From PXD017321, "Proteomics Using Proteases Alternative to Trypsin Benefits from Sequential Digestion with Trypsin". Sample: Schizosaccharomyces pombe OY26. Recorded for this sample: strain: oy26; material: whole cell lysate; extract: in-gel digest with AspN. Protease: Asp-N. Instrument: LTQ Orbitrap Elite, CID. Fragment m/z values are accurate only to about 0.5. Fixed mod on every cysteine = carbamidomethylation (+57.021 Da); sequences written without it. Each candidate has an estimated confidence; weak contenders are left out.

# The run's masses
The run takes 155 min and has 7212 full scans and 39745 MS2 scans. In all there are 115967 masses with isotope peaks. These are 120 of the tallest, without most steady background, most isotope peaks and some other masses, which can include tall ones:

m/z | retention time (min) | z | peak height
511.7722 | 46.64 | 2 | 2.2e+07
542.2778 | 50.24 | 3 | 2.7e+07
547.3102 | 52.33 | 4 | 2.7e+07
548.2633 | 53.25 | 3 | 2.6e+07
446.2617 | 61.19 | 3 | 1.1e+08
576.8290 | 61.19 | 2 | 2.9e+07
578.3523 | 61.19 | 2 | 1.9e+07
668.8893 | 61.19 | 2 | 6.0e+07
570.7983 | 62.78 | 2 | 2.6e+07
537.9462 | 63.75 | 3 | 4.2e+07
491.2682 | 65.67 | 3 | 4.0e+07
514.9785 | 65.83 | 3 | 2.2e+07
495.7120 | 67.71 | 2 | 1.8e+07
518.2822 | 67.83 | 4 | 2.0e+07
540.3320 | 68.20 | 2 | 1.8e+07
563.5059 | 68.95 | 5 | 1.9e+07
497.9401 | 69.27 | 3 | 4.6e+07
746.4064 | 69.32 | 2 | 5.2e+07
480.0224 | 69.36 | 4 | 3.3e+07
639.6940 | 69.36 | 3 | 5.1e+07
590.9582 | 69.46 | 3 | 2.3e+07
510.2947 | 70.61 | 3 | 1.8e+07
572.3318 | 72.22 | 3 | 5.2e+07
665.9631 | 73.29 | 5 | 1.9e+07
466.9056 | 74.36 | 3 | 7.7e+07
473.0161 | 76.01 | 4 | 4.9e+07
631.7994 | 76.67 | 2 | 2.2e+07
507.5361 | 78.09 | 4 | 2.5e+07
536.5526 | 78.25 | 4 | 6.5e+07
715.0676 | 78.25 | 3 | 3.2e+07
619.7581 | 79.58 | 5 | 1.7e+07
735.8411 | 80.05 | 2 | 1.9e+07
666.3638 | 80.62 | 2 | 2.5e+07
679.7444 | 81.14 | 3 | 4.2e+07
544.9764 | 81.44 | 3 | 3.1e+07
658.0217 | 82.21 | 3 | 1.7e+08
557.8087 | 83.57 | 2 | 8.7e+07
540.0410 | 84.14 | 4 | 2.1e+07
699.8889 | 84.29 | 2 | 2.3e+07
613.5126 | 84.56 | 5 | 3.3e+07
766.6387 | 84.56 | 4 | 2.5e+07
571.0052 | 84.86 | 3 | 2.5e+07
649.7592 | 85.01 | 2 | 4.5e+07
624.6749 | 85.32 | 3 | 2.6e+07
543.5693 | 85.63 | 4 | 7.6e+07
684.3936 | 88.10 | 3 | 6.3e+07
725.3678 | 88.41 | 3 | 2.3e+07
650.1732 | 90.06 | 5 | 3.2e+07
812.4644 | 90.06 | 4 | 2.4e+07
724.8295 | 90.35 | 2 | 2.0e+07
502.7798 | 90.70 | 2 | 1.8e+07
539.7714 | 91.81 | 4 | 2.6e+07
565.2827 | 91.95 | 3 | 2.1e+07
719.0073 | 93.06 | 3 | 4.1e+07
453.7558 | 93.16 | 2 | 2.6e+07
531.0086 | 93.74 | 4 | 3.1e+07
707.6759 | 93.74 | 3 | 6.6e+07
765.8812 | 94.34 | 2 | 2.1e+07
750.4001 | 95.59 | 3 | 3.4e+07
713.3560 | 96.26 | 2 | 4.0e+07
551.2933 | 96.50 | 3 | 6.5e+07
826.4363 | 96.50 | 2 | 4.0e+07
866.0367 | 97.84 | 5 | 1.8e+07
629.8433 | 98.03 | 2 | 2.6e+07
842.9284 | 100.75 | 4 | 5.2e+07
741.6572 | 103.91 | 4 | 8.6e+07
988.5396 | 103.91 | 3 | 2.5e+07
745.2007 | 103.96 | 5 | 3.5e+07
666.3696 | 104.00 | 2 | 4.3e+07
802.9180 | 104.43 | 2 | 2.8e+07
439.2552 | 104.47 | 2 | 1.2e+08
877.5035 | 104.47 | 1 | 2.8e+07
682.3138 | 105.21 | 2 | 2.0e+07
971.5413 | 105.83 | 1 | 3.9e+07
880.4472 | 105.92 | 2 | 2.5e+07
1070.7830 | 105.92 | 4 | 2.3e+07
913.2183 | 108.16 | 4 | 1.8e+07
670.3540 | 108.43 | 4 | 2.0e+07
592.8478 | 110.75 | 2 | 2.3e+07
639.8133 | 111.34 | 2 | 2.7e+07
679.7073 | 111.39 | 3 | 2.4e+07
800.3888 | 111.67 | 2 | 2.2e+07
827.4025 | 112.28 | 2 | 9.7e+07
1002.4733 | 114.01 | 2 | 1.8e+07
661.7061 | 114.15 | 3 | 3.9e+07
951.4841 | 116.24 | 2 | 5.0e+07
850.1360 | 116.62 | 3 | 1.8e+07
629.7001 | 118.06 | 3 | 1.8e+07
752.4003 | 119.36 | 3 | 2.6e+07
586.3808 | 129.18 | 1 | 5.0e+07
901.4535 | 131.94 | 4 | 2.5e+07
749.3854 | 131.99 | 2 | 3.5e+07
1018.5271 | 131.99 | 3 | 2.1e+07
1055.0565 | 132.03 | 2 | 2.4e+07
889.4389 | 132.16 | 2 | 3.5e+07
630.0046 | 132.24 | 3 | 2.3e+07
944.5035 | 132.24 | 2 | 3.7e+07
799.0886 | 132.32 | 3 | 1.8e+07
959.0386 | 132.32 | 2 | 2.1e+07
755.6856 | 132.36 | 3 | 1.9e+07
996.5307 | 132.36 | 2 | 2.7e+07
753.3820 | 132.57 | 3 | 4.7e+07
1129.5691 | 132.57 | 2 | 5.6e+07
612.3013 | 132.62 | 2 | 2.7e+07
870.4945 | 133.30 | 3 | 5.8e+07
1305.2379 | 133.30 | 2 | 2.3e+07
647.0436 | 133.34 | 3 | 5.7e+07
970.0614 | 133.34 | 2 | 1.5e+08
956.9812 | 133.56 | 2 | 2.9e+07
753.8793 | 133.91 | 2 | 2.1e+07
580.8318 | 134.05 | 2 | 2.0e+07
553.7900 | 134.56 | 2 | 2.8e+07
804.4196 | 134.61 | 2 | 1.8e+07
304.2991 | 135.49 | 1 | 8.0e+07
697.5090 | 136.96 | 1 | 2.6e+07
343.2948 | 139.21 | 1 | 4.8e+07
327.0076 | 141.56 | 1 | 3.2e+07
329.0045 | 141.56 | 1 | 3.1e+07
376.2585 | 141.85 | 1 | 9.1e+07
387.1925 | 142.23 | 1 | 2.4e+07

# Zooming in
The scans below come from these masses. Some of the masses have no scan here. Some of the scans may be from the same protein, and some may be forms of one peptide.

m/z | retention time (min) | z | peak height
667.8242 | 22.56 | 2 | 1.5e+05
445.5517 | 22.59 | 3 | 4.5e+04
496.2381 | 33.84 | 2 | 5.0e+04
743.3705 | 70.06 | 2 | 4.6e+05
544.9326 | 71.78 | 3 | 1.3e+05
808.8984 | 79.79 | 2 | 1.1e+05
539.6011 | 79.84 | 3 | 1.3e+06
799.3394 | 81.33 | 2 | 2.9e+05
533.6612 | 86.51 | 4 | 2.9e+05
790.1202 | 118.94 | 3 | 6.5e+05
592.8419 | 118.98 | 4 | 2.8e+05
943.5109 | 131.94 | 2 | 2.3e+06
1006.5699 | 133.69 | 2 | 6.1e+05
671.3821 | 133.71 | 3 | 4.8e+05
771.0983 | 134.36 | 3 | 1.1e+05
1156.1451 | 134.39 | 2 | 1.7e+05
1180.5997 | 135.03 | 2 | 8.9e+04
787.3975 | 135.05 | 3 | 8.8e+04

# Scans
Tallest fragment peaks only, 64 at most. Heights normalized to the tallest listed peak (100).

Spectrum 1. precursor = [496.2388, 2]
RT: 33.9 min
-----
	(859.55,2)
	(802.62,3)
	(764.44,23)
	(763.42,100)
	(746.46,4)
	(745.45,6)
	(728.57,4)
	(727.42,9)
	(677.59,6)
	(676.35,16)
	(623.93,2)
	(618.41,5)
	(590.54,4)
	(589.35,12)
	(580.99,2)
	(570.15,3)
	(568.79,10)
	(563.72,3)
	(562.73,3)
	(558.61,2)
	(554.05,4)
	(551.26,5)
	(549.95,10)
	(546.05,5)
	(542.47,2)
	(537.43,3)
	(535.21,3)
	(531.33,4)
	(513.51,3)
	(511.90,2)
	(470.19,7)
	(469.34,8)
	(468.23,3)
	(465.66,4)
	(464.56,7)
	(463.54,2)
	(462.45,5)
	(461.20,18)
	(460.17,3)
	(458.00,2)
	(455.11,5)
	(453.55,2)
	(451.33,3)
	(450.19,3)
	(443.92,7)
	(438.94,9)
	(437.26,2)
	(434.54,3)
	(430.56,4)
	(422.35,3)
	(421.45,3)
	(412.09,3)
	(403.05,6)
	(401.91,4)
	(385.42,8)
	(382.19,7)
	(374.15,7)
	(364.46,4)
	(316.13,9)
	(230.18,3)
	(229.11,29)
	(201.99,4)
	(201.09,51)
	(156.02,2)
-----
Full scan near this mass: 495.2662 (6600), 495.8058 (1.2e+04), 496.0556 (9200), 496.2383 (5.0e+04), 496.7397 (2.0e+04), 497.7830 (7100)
First choice: DISSKSPSGN, firm
Labelled peaks: 201.09 is a2+, 229.11 is b2+, 316.13 is b3+, 374.15 is y4+, 438.94 is y9++, 461.20 is y5+, 531.33 is b5+, 589.35 is y6+, 590.54 is y6+ iso1, 618.41 is b6+, 676.35 is y7+, 763.42 is y8+, 764.44 is y8+ iso1

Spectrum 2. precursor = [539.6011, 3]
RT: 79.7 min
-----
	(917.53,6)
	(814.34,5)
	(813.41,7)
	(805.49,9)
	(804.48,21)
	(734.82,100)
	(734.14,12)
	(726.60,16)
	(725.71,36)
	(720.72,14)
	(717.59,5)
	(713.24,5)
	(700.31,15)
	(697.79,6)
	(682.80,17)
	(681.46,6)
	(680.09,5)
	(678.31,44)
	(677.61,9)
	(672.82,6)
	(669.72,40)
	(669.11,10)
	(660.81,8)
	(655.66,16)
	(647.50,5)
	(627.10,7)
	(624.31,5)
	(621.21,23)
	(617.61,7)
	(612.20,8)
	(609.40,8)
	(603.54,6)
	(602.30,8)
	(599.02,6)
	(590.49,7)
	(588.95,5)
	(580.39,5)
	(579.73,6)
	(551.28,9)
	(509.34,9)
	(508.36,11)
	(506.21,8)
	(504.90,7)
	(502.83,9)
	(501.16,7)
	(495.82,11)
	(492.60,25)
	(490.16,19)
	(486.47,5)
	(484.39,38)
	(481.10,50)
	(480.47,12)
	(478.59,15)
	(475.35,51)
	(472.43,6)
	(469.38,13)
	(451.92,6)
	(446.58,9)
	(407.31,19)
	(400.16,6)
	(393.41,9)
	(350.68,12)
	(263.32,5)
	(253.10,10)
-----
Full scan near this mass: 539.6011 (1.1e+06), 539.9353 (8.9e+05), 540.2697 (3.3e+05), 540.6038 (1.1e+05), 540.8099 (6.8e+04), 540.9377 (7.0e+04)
First choice: DHFHYLGKELNLM, firm
Labelled peaks: 253.10 is b2+, 263.32 is y2+, 350.68 is b5++, 400.16 is b3+, 407.31 is b6++, 490.16 is y4+ or b12+++, 602.30 is y5-NH3+, 609.40 is y10++, 621.21 is b10++, 678.31 is b11++, 682.80 is y11++, 700.31 is b5+, 734.82 is b12++, 804.48 is y7+, 805.49 is y7+ iso1, 813.41 is b6+, 917.53 is y8+

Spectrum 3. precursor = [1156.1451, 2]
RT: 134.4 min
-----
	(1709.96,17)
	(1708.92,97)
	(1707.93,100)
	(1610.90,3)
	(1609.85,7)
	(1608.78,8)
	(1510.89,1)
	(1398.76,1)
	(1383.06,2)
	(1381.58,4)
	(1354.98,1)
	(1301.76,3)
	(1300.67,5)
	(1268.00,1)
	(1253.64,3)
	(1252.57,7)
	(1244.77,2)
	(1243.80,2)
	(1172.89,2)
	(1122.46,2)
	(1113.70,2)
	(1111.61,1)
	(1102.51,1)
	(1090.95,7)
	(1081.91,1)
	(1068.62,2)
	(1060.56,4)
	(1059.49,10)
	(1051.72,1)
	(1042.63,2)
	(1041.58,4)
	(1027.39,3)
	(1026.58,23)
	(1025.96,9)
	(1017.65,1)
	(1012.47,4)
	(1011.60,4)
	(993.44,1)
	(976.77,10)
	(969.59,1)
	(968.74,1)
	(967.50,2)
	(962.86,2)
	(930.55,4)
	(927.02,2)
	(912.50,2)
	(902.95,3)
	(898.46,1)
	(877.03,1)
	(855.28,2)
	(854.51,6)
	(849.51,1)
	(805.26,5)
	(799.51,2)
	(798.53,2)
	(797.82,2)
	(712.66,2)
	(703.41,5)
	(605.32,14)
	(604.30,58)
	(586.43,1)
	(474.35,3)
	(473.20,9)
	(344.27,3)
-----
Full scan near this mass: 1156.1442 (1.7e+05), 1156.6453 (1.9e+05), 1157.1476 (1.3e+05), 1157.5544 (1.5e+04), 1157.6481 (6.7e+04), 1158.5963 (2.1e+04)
First choice: DAIDLLQELGAIEKVVPFVEL, firm
Labelled peaks: 604.30 is y5+, 605.32 is y5+ iso1, 703.41 is y6+, 854.51 is b16++, 902.95 is b17++, 930.55 is y8+, 976.77 is b18++, 1011.60 is b9+, 1025.96 is b19++, 1041.58 is y9-H2O+, 1059.49 is y9+, 1060.56 is y9+ iso1, 1252.57 is b12+, 1253.64 is b12+ iso1, 1300.67 is y12+, 1301.76 is y12+ iso1, 1381.58 is b13+, 1608.78 is b15+, 1609.85 is b15+ iso1, 1707.93 is b16+, 1708.92 is b16+ iso1

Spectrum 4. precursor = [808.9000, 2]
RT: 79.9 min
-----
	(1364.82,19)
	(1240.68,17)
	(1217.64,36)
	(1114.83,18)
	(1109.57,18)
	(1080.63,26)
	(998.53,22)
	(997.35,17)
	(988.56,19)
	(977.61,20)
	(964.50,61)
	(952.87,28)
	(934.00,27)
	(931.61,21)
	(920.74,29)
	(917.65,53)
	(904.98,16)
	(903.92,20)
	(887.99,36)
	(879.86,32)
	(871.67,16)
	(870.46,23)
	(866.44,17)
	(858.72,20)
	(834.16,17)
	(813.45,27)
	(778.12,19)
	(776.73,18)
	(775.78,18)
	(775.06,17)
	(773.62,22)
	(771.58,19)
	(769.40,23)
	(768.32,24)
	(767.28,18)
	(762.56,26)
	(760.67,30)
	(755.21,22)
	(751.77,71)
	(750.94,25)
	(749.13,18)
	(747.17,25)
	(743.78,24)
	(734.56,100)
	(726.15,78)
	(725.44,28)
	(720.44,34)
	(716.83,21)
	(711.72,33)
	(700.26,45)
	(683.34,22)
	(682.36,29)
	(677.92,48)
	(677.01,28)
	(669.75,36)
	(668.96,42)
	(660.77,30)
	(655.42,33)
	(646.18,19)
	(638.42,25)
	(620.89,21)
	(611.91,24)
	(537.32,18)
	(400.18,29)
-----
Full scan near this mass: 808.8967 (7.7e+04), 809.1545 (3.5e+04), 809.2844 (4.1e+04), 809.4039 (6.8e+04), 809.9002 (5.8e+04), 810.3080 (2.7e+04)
The same neutral mass as scan 2, at another charge and at about the same time. Recurring here: scan 2's b3+, b5+, b6+, b11++, b12++ and y8+.
First choice: DHFHYLGKELNLM, firm
Labelled peaks: 400.18 is b3+, 537.32 is b4+, 677.92 is b11++, 682.36 is b5-H2O+, 700.26 is b5+, 734.56 is b12++, 751.77 is y12++, 813.45 is b6+, 870.46 is b7+, 917.65 is y8+, 998.53 is b8+, 1080.63 is y9+, 1109.57 is b9-H2O+, 1217.64 is y10+, 1240.68 is b10+, 1364.82 is y11+

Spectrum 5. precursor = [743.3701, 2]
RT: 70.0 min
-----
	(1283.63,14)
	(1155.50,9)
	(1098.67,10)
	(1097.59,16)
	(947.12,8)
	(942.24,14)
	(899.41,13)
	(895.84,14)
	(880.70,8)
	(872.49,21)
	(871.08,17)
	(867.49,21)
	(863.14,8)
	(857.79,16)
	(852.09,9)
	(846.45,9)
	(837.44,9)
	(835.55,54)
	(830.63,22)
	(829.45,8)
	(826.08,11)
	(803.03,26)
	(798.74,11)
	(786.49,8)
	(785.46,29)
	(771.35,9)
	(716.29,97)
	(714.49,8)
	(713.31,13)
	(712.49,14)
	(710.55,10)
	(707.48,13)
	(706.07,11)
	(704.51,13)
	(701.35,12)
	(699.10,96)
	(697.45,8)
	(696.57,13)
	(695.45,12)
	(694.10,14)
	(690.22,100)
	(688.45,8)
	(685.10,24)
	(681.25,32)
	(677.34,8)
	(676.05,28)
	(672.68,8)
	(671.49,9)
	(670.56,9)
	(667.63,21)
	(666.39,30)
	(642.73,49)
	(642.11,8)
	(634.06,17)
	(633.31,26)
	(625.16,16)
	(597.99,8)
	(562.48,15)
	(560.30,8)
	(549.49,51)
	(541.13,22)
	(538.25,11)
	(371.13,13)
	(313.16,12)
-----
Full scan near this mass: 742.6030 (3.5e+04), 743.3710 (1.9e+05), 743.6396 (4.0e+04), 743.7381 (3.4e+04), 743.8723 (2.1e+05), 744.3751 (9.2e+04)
First choice: DSWPQSPQKTQLA, firm
Labelled peaks: 313.16 is y3-H2O+, 371.13 is b3-H2O+, 549.49 is y10++, 560.30 is y5+, 642.73 is y11++ or b11++, 688.45 is y6+, 699.10 is b12++, 701.35 is b6+, 785.46 is y7+, 786.49 is y7+ iso1, 872.49 is y8+, 1097.59 is y10+, 1098.67 is y10+ iso1, 1155.50 is b10+, 1283.63 is y11+ or b11+

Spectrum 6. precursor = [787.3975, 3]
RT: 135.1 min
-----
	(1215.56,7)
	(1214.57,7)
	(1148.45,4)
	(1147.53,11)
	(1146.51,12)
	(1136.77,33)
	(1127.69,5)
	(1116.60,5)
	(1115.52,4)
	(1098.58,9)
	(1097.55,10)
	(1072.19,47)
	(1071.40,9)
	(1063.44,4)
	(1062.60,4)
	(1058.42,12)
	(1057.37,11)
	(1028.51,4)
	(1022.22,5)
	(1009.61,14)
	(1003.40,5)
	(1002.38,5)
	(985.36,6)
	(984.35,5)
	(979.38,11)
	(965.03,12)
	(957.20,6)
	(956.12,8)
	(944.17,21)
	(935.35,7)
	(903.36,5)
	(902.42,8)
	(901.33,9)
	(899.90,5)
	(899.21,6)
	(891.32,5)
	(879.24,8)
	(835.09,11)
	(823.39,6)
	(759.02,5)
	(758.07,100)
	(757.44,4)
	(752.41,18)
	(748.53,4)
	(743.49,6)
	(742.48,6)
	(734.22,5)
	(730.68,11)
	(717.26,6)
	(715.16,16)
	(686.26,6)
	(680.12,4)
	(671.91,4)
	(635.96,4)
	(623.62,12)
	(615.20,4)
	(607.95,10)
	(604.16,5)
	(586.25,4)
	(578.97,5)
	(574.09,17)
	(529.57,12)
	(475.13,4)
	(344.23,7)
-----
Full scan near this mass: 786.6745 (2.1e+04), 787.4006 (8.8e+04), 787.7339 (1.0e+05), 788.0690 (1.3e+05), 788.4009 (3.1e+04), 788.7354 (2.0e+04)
First choice: DDLMELALTIVPFFLTHNAEA, firm
Labelled peaks: 344.23 is b3+, 475.13 is b4+, 574.09 is y10++, 586.25 is b5-H2O+, 604.16 is b5+, 607.95 is b11++, 623.62 is y11++, 680.12 is y12++, 717.26 is b6+, 730.68 is y13++, 879.24 is y16++, 901.33 is b8+, 979.38 is b17++, 1002.38 is b9+, 1071.40 is b19++, 1097.55 is b10-H2O+, 1115.52 is b10+, 1146.51 is y10+, 1147.53 is y10+ iso1, 1214.57 is b11+, 1215.56 is b11+ iso1

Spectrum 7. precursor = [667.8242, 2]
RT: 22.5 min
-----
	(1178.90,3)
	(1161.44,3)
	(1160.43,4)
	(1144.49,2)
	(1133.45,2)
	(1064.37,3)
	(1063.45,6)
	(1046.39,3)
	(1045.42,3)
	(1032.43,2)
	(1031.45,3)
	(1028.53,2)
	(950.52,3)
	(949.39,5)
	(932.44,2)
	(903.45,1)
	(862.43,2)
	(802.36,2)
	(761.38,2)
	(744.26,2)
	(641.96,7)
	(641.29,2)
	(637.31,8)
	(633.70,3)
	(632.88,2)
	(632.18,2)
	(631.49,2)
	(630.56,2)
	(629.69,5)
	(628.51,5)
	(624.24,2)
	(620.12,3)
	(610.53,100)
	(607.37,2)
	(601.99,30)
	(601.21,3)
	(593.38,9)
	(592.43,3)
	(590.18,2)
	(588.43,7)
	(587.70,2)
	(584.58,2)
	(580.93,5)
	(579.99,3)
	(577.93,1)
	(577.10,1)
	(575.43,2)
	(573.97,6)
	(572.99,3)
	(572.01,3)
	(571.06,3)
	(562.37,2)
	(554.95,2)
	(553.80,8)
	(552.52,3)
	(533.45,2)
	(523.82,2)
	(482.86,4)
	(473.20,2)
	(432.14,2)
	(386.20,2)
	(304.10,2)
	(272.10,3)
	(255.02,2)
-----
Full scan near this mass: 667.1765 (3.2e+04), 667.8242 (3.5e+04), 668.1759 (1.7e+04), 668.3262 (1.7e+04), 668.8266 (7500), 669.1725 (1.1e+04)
First choice: DRNSTNNTKER, firm
Labelled peaks: 272.10 is b2+, 473.20 is b4+, 610.53 is y10++, 761.38 is y6+, 862.43 is y7+, 932.44 is y8-NH3+, 949.39 is y8+, 950.52 is y8+ iso1, 1031.45 is b9+, 1032.43 is b9+ iso1, 1045.42 is y9-H2O+, 1046.39 is y9-NH3+, 1063.45 is y9+, 1064.37 is y9+ iso1, 1160.43 is b10+, 1161.44 is b10+ iso1

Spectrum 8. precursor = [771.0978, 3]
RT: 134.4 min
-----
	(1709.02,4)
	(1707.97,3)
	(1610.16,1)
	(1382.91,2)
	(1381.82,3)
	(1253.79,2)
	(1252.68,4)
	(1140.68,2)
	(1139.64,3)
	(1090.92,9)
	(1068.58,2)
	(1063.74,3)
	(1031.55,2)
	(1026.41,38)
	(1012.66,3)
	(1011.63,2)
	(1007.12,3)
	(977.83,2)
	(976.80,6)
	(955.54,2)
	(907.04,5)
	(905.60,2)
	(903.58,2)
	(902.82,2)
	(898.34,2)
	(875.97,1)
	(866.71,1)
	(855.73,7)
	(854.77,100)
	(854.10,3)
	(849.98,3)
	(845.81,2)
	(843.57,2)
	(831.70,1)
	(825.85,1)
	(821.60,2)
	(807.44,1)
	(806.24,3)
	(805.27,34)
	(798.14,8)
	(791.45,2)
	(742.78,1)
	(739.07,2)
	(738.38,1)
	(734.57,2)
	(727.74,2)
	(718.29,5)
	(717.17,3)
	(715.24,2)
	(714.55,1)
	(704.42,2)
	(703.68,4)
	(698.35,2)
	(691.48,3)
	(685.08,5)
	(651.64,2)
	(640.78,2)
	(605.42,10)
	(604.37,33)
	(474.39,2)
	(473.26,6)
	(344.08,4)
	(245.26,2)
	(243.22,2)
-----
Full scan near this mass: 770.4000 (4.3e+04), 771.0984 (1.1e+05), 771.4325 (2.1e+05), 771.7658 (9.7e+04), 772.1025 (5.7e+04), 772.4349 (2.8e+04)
Same neutral mass as scan 3, in a different charge state and at about the same time. Recurring here: scan 3's b12+, b13+, b16+, b16++, b18++, b19++ and y5+.
First choice: DAIDLLQELGAIEKVVPFVEL, firm
Labelled peaks: 604.37 is y5+, 605.42 is y5+ iso1, 691.48 is b13++, 805.27 is b15++, 854.77 is b16++, 898.34 is b8+, 976.80 is b18++, 1026.41 is b19++, 1068.58 is b10+, 1090.92 is b20++, 1139.64 is b11+, 1140.68 is b11+ iso1, 1252.68 is b12+, 1253.79 is b12+ iso1, 1381.82 is b13+, 1382.91 is b13+ iso1, 1707.97 is b16+, 1709.02 is b16+ iso1

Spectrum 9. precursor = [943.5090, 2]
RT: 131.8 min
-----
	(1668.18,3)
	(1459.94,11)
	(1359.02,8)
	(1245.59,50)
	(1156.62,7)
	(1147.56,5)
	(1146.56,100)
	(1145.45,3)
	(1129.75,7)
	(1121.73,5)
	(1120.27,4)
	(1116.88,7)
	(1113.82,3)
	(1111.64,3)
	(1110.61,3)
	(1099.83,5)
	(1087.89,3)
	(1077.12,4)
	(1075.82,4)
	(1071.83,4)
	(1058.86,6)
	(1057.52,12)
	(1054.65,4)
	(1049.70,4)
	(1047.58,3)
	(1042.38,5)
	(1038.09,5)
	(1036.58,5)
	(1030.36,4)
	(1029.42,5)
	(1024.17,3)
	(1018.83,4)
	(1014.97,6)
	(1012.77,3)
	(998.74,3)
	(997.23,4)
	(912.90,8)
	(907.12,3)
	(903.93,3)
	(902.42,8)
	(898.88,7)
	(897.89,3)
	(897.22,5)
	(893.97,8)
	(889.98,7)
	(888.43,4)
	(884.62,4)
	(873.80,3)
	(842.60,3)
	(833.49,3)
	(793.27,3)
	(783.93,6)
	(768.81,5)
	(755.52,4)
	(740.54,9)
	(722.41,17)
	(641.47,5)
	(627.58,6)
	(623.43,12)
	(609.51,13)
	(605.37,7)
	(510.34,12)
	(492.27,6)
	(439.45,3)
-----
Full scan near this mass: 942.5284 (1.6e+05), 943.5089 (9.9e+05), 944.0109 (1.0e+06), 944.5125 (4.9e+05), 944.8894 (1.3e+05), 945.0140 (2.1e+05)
Relative to scan 6, this peptide measures about 474.17 Da lighter. The peaks in common include that scan's y10+. Shifted by that mass: that scan's b10+ to 641.47 (b6+ here), b11+ to 740.54 (b7+ here).
First choice: ELALTIVPFFLTHNAEA, firm
Labelled peaks: 510.34 is b5-H2O+, 623.43 is b6-H2O+ or y11++, 641.47 is b6+, 722.41 is b7-H2O+, 740.54 is b7+, 755.52 is y7+, 902.42 is y8+, 1049.70 is y9+, 1113.82 is b10-H2O+, 1146.56 is y10+, 1147.56 is y10+ iso1, 1245.59 is y11+, 1359.02 is y12+, 1459.94 is y13+

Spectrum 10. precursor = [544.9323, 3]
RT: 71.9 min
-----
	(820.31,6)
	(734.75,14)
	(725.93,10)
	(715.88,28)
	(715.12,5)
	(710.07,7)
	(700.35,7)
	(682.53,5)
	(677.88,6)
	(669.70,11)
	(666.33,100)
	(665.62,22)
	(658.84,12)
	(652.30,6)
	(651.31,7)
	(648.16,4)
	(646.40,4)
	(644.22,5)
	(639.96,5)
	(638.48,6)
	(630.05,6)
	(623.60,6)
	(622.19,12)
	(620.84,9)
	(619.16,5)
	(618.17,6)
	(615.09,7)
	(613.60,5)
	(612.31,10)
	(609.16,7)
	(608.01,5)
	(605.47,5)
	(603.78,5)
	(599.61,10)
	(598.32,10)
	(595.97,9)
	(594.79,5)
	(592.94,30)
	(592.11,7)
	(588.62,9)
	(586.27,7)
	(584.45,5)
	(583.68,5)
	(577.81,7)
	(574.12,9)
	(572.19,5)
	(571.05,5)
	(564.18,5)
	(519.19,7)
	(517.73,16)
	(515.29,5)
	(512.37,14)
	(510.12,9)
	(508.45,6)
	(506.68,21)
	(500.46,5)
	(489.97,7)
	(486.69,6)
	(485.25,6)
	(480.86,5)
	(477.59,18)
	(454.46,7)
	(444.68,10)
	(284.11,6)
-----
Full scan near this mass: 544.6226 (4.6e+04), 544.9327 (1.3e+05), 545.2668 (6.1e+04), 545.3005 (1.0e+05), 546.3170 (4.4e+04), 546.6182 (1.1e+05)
Against scan 2, the neutral mass is about 15.99 Da heavier. The peaks in common include scan 2's b5+, b10++ and b12++.
First choice: DHFHYLGKELNLM[+15.9949], firm
Labelled peaks: 620.84 is b10++, 700.35 is b5+, 734.75 is b12++

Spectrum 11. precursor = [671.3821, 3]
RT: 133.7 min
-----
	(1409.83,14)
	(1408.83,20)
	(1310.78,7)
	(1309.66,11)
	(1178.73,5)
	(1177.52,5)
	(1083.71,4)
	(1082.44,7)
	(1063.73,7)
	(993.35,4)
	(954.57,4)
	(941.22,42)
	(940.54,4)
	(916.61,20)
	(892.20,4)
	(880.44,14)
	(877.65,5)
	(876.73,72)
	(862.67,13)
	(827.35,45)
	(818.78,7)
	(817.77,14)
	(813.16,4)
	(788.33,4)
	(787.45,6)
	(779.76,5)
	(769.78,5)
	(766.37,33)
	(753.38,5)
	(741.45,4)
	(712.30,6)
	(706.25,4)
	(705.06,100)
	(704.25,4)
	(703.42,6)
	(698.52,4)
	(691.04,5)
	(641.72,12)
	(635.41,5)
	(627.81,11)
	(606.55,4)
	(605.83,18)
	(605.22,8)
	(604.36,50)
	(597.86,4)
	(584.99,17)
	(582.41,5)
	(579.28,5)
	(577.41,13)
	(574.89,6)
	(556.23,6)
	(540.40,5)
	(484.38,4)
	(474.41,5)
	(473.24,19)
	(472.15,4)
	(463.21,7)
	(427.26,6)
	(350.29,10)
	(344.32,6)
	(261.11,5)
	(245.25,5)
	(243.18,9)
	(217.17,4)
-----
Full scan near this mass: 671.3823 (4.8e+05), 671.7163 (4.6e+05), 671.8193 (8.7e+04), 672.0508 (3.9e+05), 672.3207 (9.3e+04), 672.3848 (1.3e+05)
Against scan 8, this peptide measures about 299.15 Da lighter. Recurring here: that scan's y5+. Moved by the same mass, divided by the ion's charge: that scan's b13+ to 1082.44 (b10+ here), b16+ to 1408.83 (b13+ here), b16++ to 705.06 (b13++ here), b18++ to 827.35 (b15++ here), b19++ to 876.73 (b16++ here).
First choice: DLLQELGAIEKVVPFVEL, firm
Labelled peaks: 243.18 is y2-H2O+, 261.11 is y2+, 604.36 is y5+, 605.22 is y5+ iso1, 605.83 is b11++, 703.42 is y6+, 705.06 is b13++, 712.30 is b6+, 741.45 is a7+, 753.38 is b14++, 827.35 is b15++, 876.73 is b16++, 941.22 is b17++, 1082.44 is b10+, 1309.66 is b12+, 1310.78 is b12+ iso1, 1408.83 is b13+, 1409.83 is b13+ iso1

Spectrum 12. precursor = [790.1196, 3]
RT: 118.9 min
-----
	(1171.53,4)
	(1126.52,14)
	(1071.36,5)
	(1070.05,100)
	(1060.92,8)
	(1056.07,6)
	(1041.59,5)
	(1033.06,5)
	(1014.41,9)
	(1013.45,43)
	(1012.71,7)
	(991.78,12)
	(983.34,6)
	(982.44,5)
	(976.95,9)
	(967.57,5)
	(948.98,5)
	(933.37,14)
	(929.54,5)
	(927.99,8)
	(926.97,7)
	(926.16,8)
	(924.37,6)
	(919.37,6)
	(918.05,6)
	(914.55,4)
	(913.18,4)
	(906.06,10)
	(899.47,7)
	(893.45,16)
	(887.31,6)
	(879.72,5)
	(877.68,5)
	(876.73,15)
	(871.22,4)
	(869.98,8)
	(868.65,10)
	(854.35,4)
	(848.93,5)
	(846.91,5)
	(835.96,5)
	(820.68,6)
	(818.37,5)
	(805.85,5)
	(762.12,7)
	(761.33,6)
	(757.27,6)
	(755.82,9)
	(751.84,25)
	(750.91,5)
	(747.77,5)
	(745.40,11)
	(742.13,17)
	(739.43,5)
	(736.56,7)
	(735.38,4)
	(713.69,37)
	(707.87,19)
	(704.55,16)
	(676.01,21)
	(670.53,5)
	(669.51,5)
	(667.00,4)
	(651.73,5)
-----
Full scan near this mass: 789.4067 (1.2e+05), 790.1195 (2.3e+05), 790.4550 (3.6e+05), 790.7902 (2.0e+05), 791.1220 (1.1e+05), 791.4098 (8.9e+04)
First choice: DATVETLKAIEGKIARQAEILV, firm
Labelled peaks: 676.01 is b19+++, 713.69 is b20+++, 755.82 is y14++, 876.73 is y16++, 899.47 is y8+, 929.54 is b9+, 991.78 is y18++, 1012.71 is y9+, 1013.45 is b19++, 1070.05 is b20++, 1126.52 is b21++, 1171.53 is b11+

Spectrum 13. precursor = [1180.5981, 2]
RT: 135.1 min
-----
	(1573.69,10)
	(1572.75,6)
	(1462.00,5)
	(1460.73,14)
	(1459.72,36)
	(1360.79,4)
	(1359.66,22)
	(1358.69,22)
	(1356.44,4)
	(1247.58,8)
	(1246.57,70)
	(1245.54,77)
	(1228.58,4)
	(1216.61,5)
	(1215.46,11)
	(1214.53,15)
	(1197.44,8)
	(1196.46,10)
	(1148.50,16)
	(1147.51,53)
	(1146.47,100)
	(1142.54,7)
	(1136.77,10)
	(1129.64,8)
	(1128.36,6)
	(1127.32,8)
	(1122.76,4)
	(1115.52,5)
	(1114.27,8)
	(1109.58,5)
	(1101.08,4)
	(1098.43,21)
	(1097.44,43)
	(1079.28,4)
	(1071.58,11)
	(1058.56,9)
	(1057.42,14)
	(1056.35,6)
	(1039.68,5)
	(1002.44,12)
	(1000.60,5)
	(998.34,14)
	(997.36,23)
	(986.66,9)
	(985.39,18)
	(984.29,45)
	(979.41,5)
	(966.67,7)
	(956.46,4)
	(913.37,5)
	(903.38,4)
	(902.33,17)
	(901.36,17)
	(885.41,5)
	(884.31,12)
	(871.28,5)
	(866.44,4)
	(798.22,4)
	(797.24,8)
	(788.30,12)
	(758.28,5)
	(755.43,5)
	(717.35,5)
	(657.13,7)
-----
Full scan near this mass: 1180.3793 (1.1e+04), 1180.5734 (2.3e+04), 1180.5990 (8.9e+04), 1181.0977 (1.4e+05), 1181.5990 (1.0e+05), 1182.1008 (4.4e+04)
Same neutral mass as scan 6, at another charge and at about the same time. Recurring here: scan 6's b6+, b8+, b9+, b10+, b11+, b19++ and y10+.
First choice: DDLMELALTIVPFFLTHNAEA, firm
Labelled peaks: 717.35 is b6+, 755.43 is y7+, 788.30 is b7+, 884.31 is y8-H2O+ or b8-NH3+, 901.36 is b8+, 902.33 is y8+, 903.38 is y8+ iso1, 984.29 is b9-H2O+, 985.39 is b9-H2O+ iso1, 1002.44 is b9+, 1071.58 is b19++, 1097.44 is b10-H2O+, 1098.43 is b10-H2O+ iso1, 1115.52 is b10+, 1146.47 is y10+, 1147.51 is y10+ iso1, 1196.46 is b11-H2O+, 1197.44 is b11-H2O+ iso1, 1214.53 is b11+, 1215.46 is b11+ iso1, 1228.58 is y11-NH3+, 1245.54 is y11+, 1246.57 is y11+ iso1, 1358.69 is y12+, 1359.66 is y12+ iso1, 1459.72 is y13+, 1460.73 is y13+ iso1, 1572.75 is y14+

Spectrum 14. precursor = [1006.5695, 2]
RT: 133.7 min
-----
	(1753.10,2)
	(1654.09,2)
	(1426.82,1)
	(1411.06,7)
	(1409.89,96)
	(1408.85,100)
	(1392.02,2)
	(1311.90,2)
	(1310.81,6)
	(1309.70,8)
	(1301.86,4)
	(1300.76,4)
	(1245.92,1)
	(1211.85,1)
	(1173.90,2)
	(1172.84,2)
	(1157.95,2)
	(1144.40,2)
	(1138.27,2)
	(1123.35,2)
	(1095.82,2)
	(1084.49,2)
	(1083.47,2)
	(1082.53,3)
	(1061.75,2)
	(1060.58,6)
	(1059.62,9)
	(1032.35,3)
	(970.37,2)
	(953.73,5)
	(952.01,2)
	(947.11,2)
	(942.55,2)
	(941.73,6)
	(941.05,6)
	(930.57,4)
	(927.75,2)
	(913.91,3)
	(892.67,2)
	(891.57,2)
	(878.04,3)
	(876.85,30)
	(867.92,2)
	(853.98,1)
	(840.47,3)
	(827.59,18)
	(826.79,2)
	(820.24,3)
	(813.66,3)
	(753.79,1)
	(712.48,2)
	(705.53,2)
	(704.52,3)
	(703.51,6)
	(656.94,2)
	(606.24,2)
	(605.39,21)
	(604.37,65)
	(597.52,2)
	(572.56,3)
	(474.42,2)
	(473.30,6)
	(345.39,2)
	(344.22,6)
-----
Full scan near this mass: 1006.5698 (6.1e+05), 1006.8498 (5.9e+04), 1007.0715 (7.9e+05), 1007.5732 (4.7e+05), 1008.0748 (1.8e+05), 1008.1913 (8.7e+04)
The same neutral mass as scan 11, at another charge and at about the same time. Recurring here: scan 11's b6+, b10+, b12+, b13+, b16++, y5+ and y6+.
First choice: DLLQELGAIEKVVPFVEL, firm
Labelled peaks: 604.37 is y5+, 605.39 is y5+ iso1, 703.51 is y6+, 704.52 is y6+ iso1, 712.48 is b6+, 840.47 is b8+, 876.85 is b16++, 930.57 is y8+, 953.73 is b9+, 1059.62 is y9+, 1060.58 is y9+ iso1, 1082.53 is b10+, 1083.47 is b10+ iso1, 1172.84 is y10+, 1173.90 is y10+ iso1, 1300.76 is y12+, 1301.86 is y12+ iso1, 1309.70 is b12+, 1310.81 is b12+ iso1, 1408.85 is b13+, 1409.89 is b13+ iso1

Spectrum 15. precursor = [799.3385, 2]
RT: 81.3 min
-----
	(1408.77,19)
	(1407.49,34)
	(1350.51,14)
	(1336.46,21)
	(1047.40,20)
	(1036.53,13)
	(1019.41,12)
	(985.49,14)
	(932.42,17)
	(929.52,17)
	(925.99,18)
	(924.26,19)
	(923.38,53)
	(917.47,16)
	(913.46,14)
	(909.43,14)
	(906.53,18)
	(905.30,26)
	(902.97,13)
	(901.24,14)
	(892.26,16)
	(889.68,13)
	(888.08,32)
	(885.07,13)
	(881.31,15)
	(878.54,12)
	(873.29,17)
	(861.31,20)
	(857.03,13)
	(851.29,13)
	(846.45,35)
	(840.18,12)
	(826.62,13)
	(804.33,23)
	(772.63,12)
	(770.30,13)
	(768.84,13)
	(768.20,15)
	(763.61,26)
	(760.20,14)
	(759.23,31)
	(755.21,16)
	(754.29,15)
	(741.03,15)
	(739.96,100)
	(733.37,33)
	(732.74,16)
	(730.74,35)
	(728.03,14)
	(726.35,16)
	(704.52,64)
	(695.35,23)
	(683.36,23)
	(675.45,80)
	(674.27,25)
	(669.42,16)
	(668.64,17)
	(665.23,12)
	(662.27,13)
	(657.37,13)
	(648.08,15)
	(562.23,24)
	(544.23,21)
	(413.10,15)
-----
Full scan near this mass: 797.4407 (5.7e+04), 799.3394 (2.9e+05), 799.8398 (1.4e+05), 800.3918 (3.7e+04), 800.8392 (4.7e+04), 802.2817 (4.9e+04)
First choice: DDMSLIKEDCEAAT, firm
Labelled peaks: 544.23 is b5-H2O+, 562.23 is b5+, 675.45 is b6+ or y12-H2O++, 704.52 is b12++, 739.96 is b13++, 905.30 is y8-H2O+, 923.38 is y8+, 924.26 is y8+ iso1, 932.42 is b8+, 1019.41 is y9-NH3+ or a9+, 1036.53 is y9+, 1047.40 is b9+, 1336.46 is b11+, 1407.49 is b12+

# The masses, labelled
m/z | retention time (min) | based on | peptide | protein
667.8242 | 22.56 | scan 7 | DRNSTNNTKER | rpn1
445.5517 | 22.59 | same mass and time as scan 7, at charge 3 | DRNSTNNTKER | rpn1
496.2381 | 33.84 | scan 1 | DISSKSPSGN | rpn1
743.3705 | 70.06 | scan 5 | DSWPQSPQKTQLA | rpn1
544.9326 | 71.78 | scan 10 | DHFHYLGKELNLM[+15.9949] | rpn1
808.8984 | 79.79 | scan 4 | DHFHYLGKELNLM | rpn1
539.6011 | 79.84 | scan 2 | DHFHYLGKELNLM | rpn1
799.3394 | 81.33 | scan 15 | DDMSLIKEDCEAAT | rpn1
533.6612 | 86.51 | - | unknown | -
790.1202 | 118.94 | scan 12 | DATVETLKAIEGKIARQAEILV | rpn1
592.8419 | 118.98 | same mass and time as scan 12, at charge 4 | DATVETLKAIEGKIARQAEILV | rpn1
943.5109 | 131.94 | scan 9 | ELALTIVPFFLTHNAEA | rpn1
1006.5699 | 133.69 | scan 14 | DLLQELGAIEKVVPFVEL | rpn1
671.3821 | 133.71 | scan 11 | DLLQELGAIEKVVPFVEL | rpn1
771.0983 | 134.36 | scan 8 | DAIDLLQELGAIEKVVPFVEL | rpn1
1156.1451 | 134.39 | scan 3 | DAIDLLQELGAIEKVVPFVEL | rpn1
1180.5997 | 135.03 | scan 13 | DDLMELALTIVPFFLTHNAEA | rpn1
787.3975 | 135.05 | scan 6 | DDLMELALTIVPFFLTHNAEA | rpn1

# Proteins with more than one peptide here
- Scans 1, 2, 3, 4, 5, 6, 7, 8, 9, 10, 11, 12, 13, 14 and 15: 10 peptides of 26S proteasome regulatory subunit rpn1 (rpn1, P87048). These scans cover residues 5-14, 30-40, 112-124, 184-225, 275-288, 325-337 and 573-594 of its 891 residues.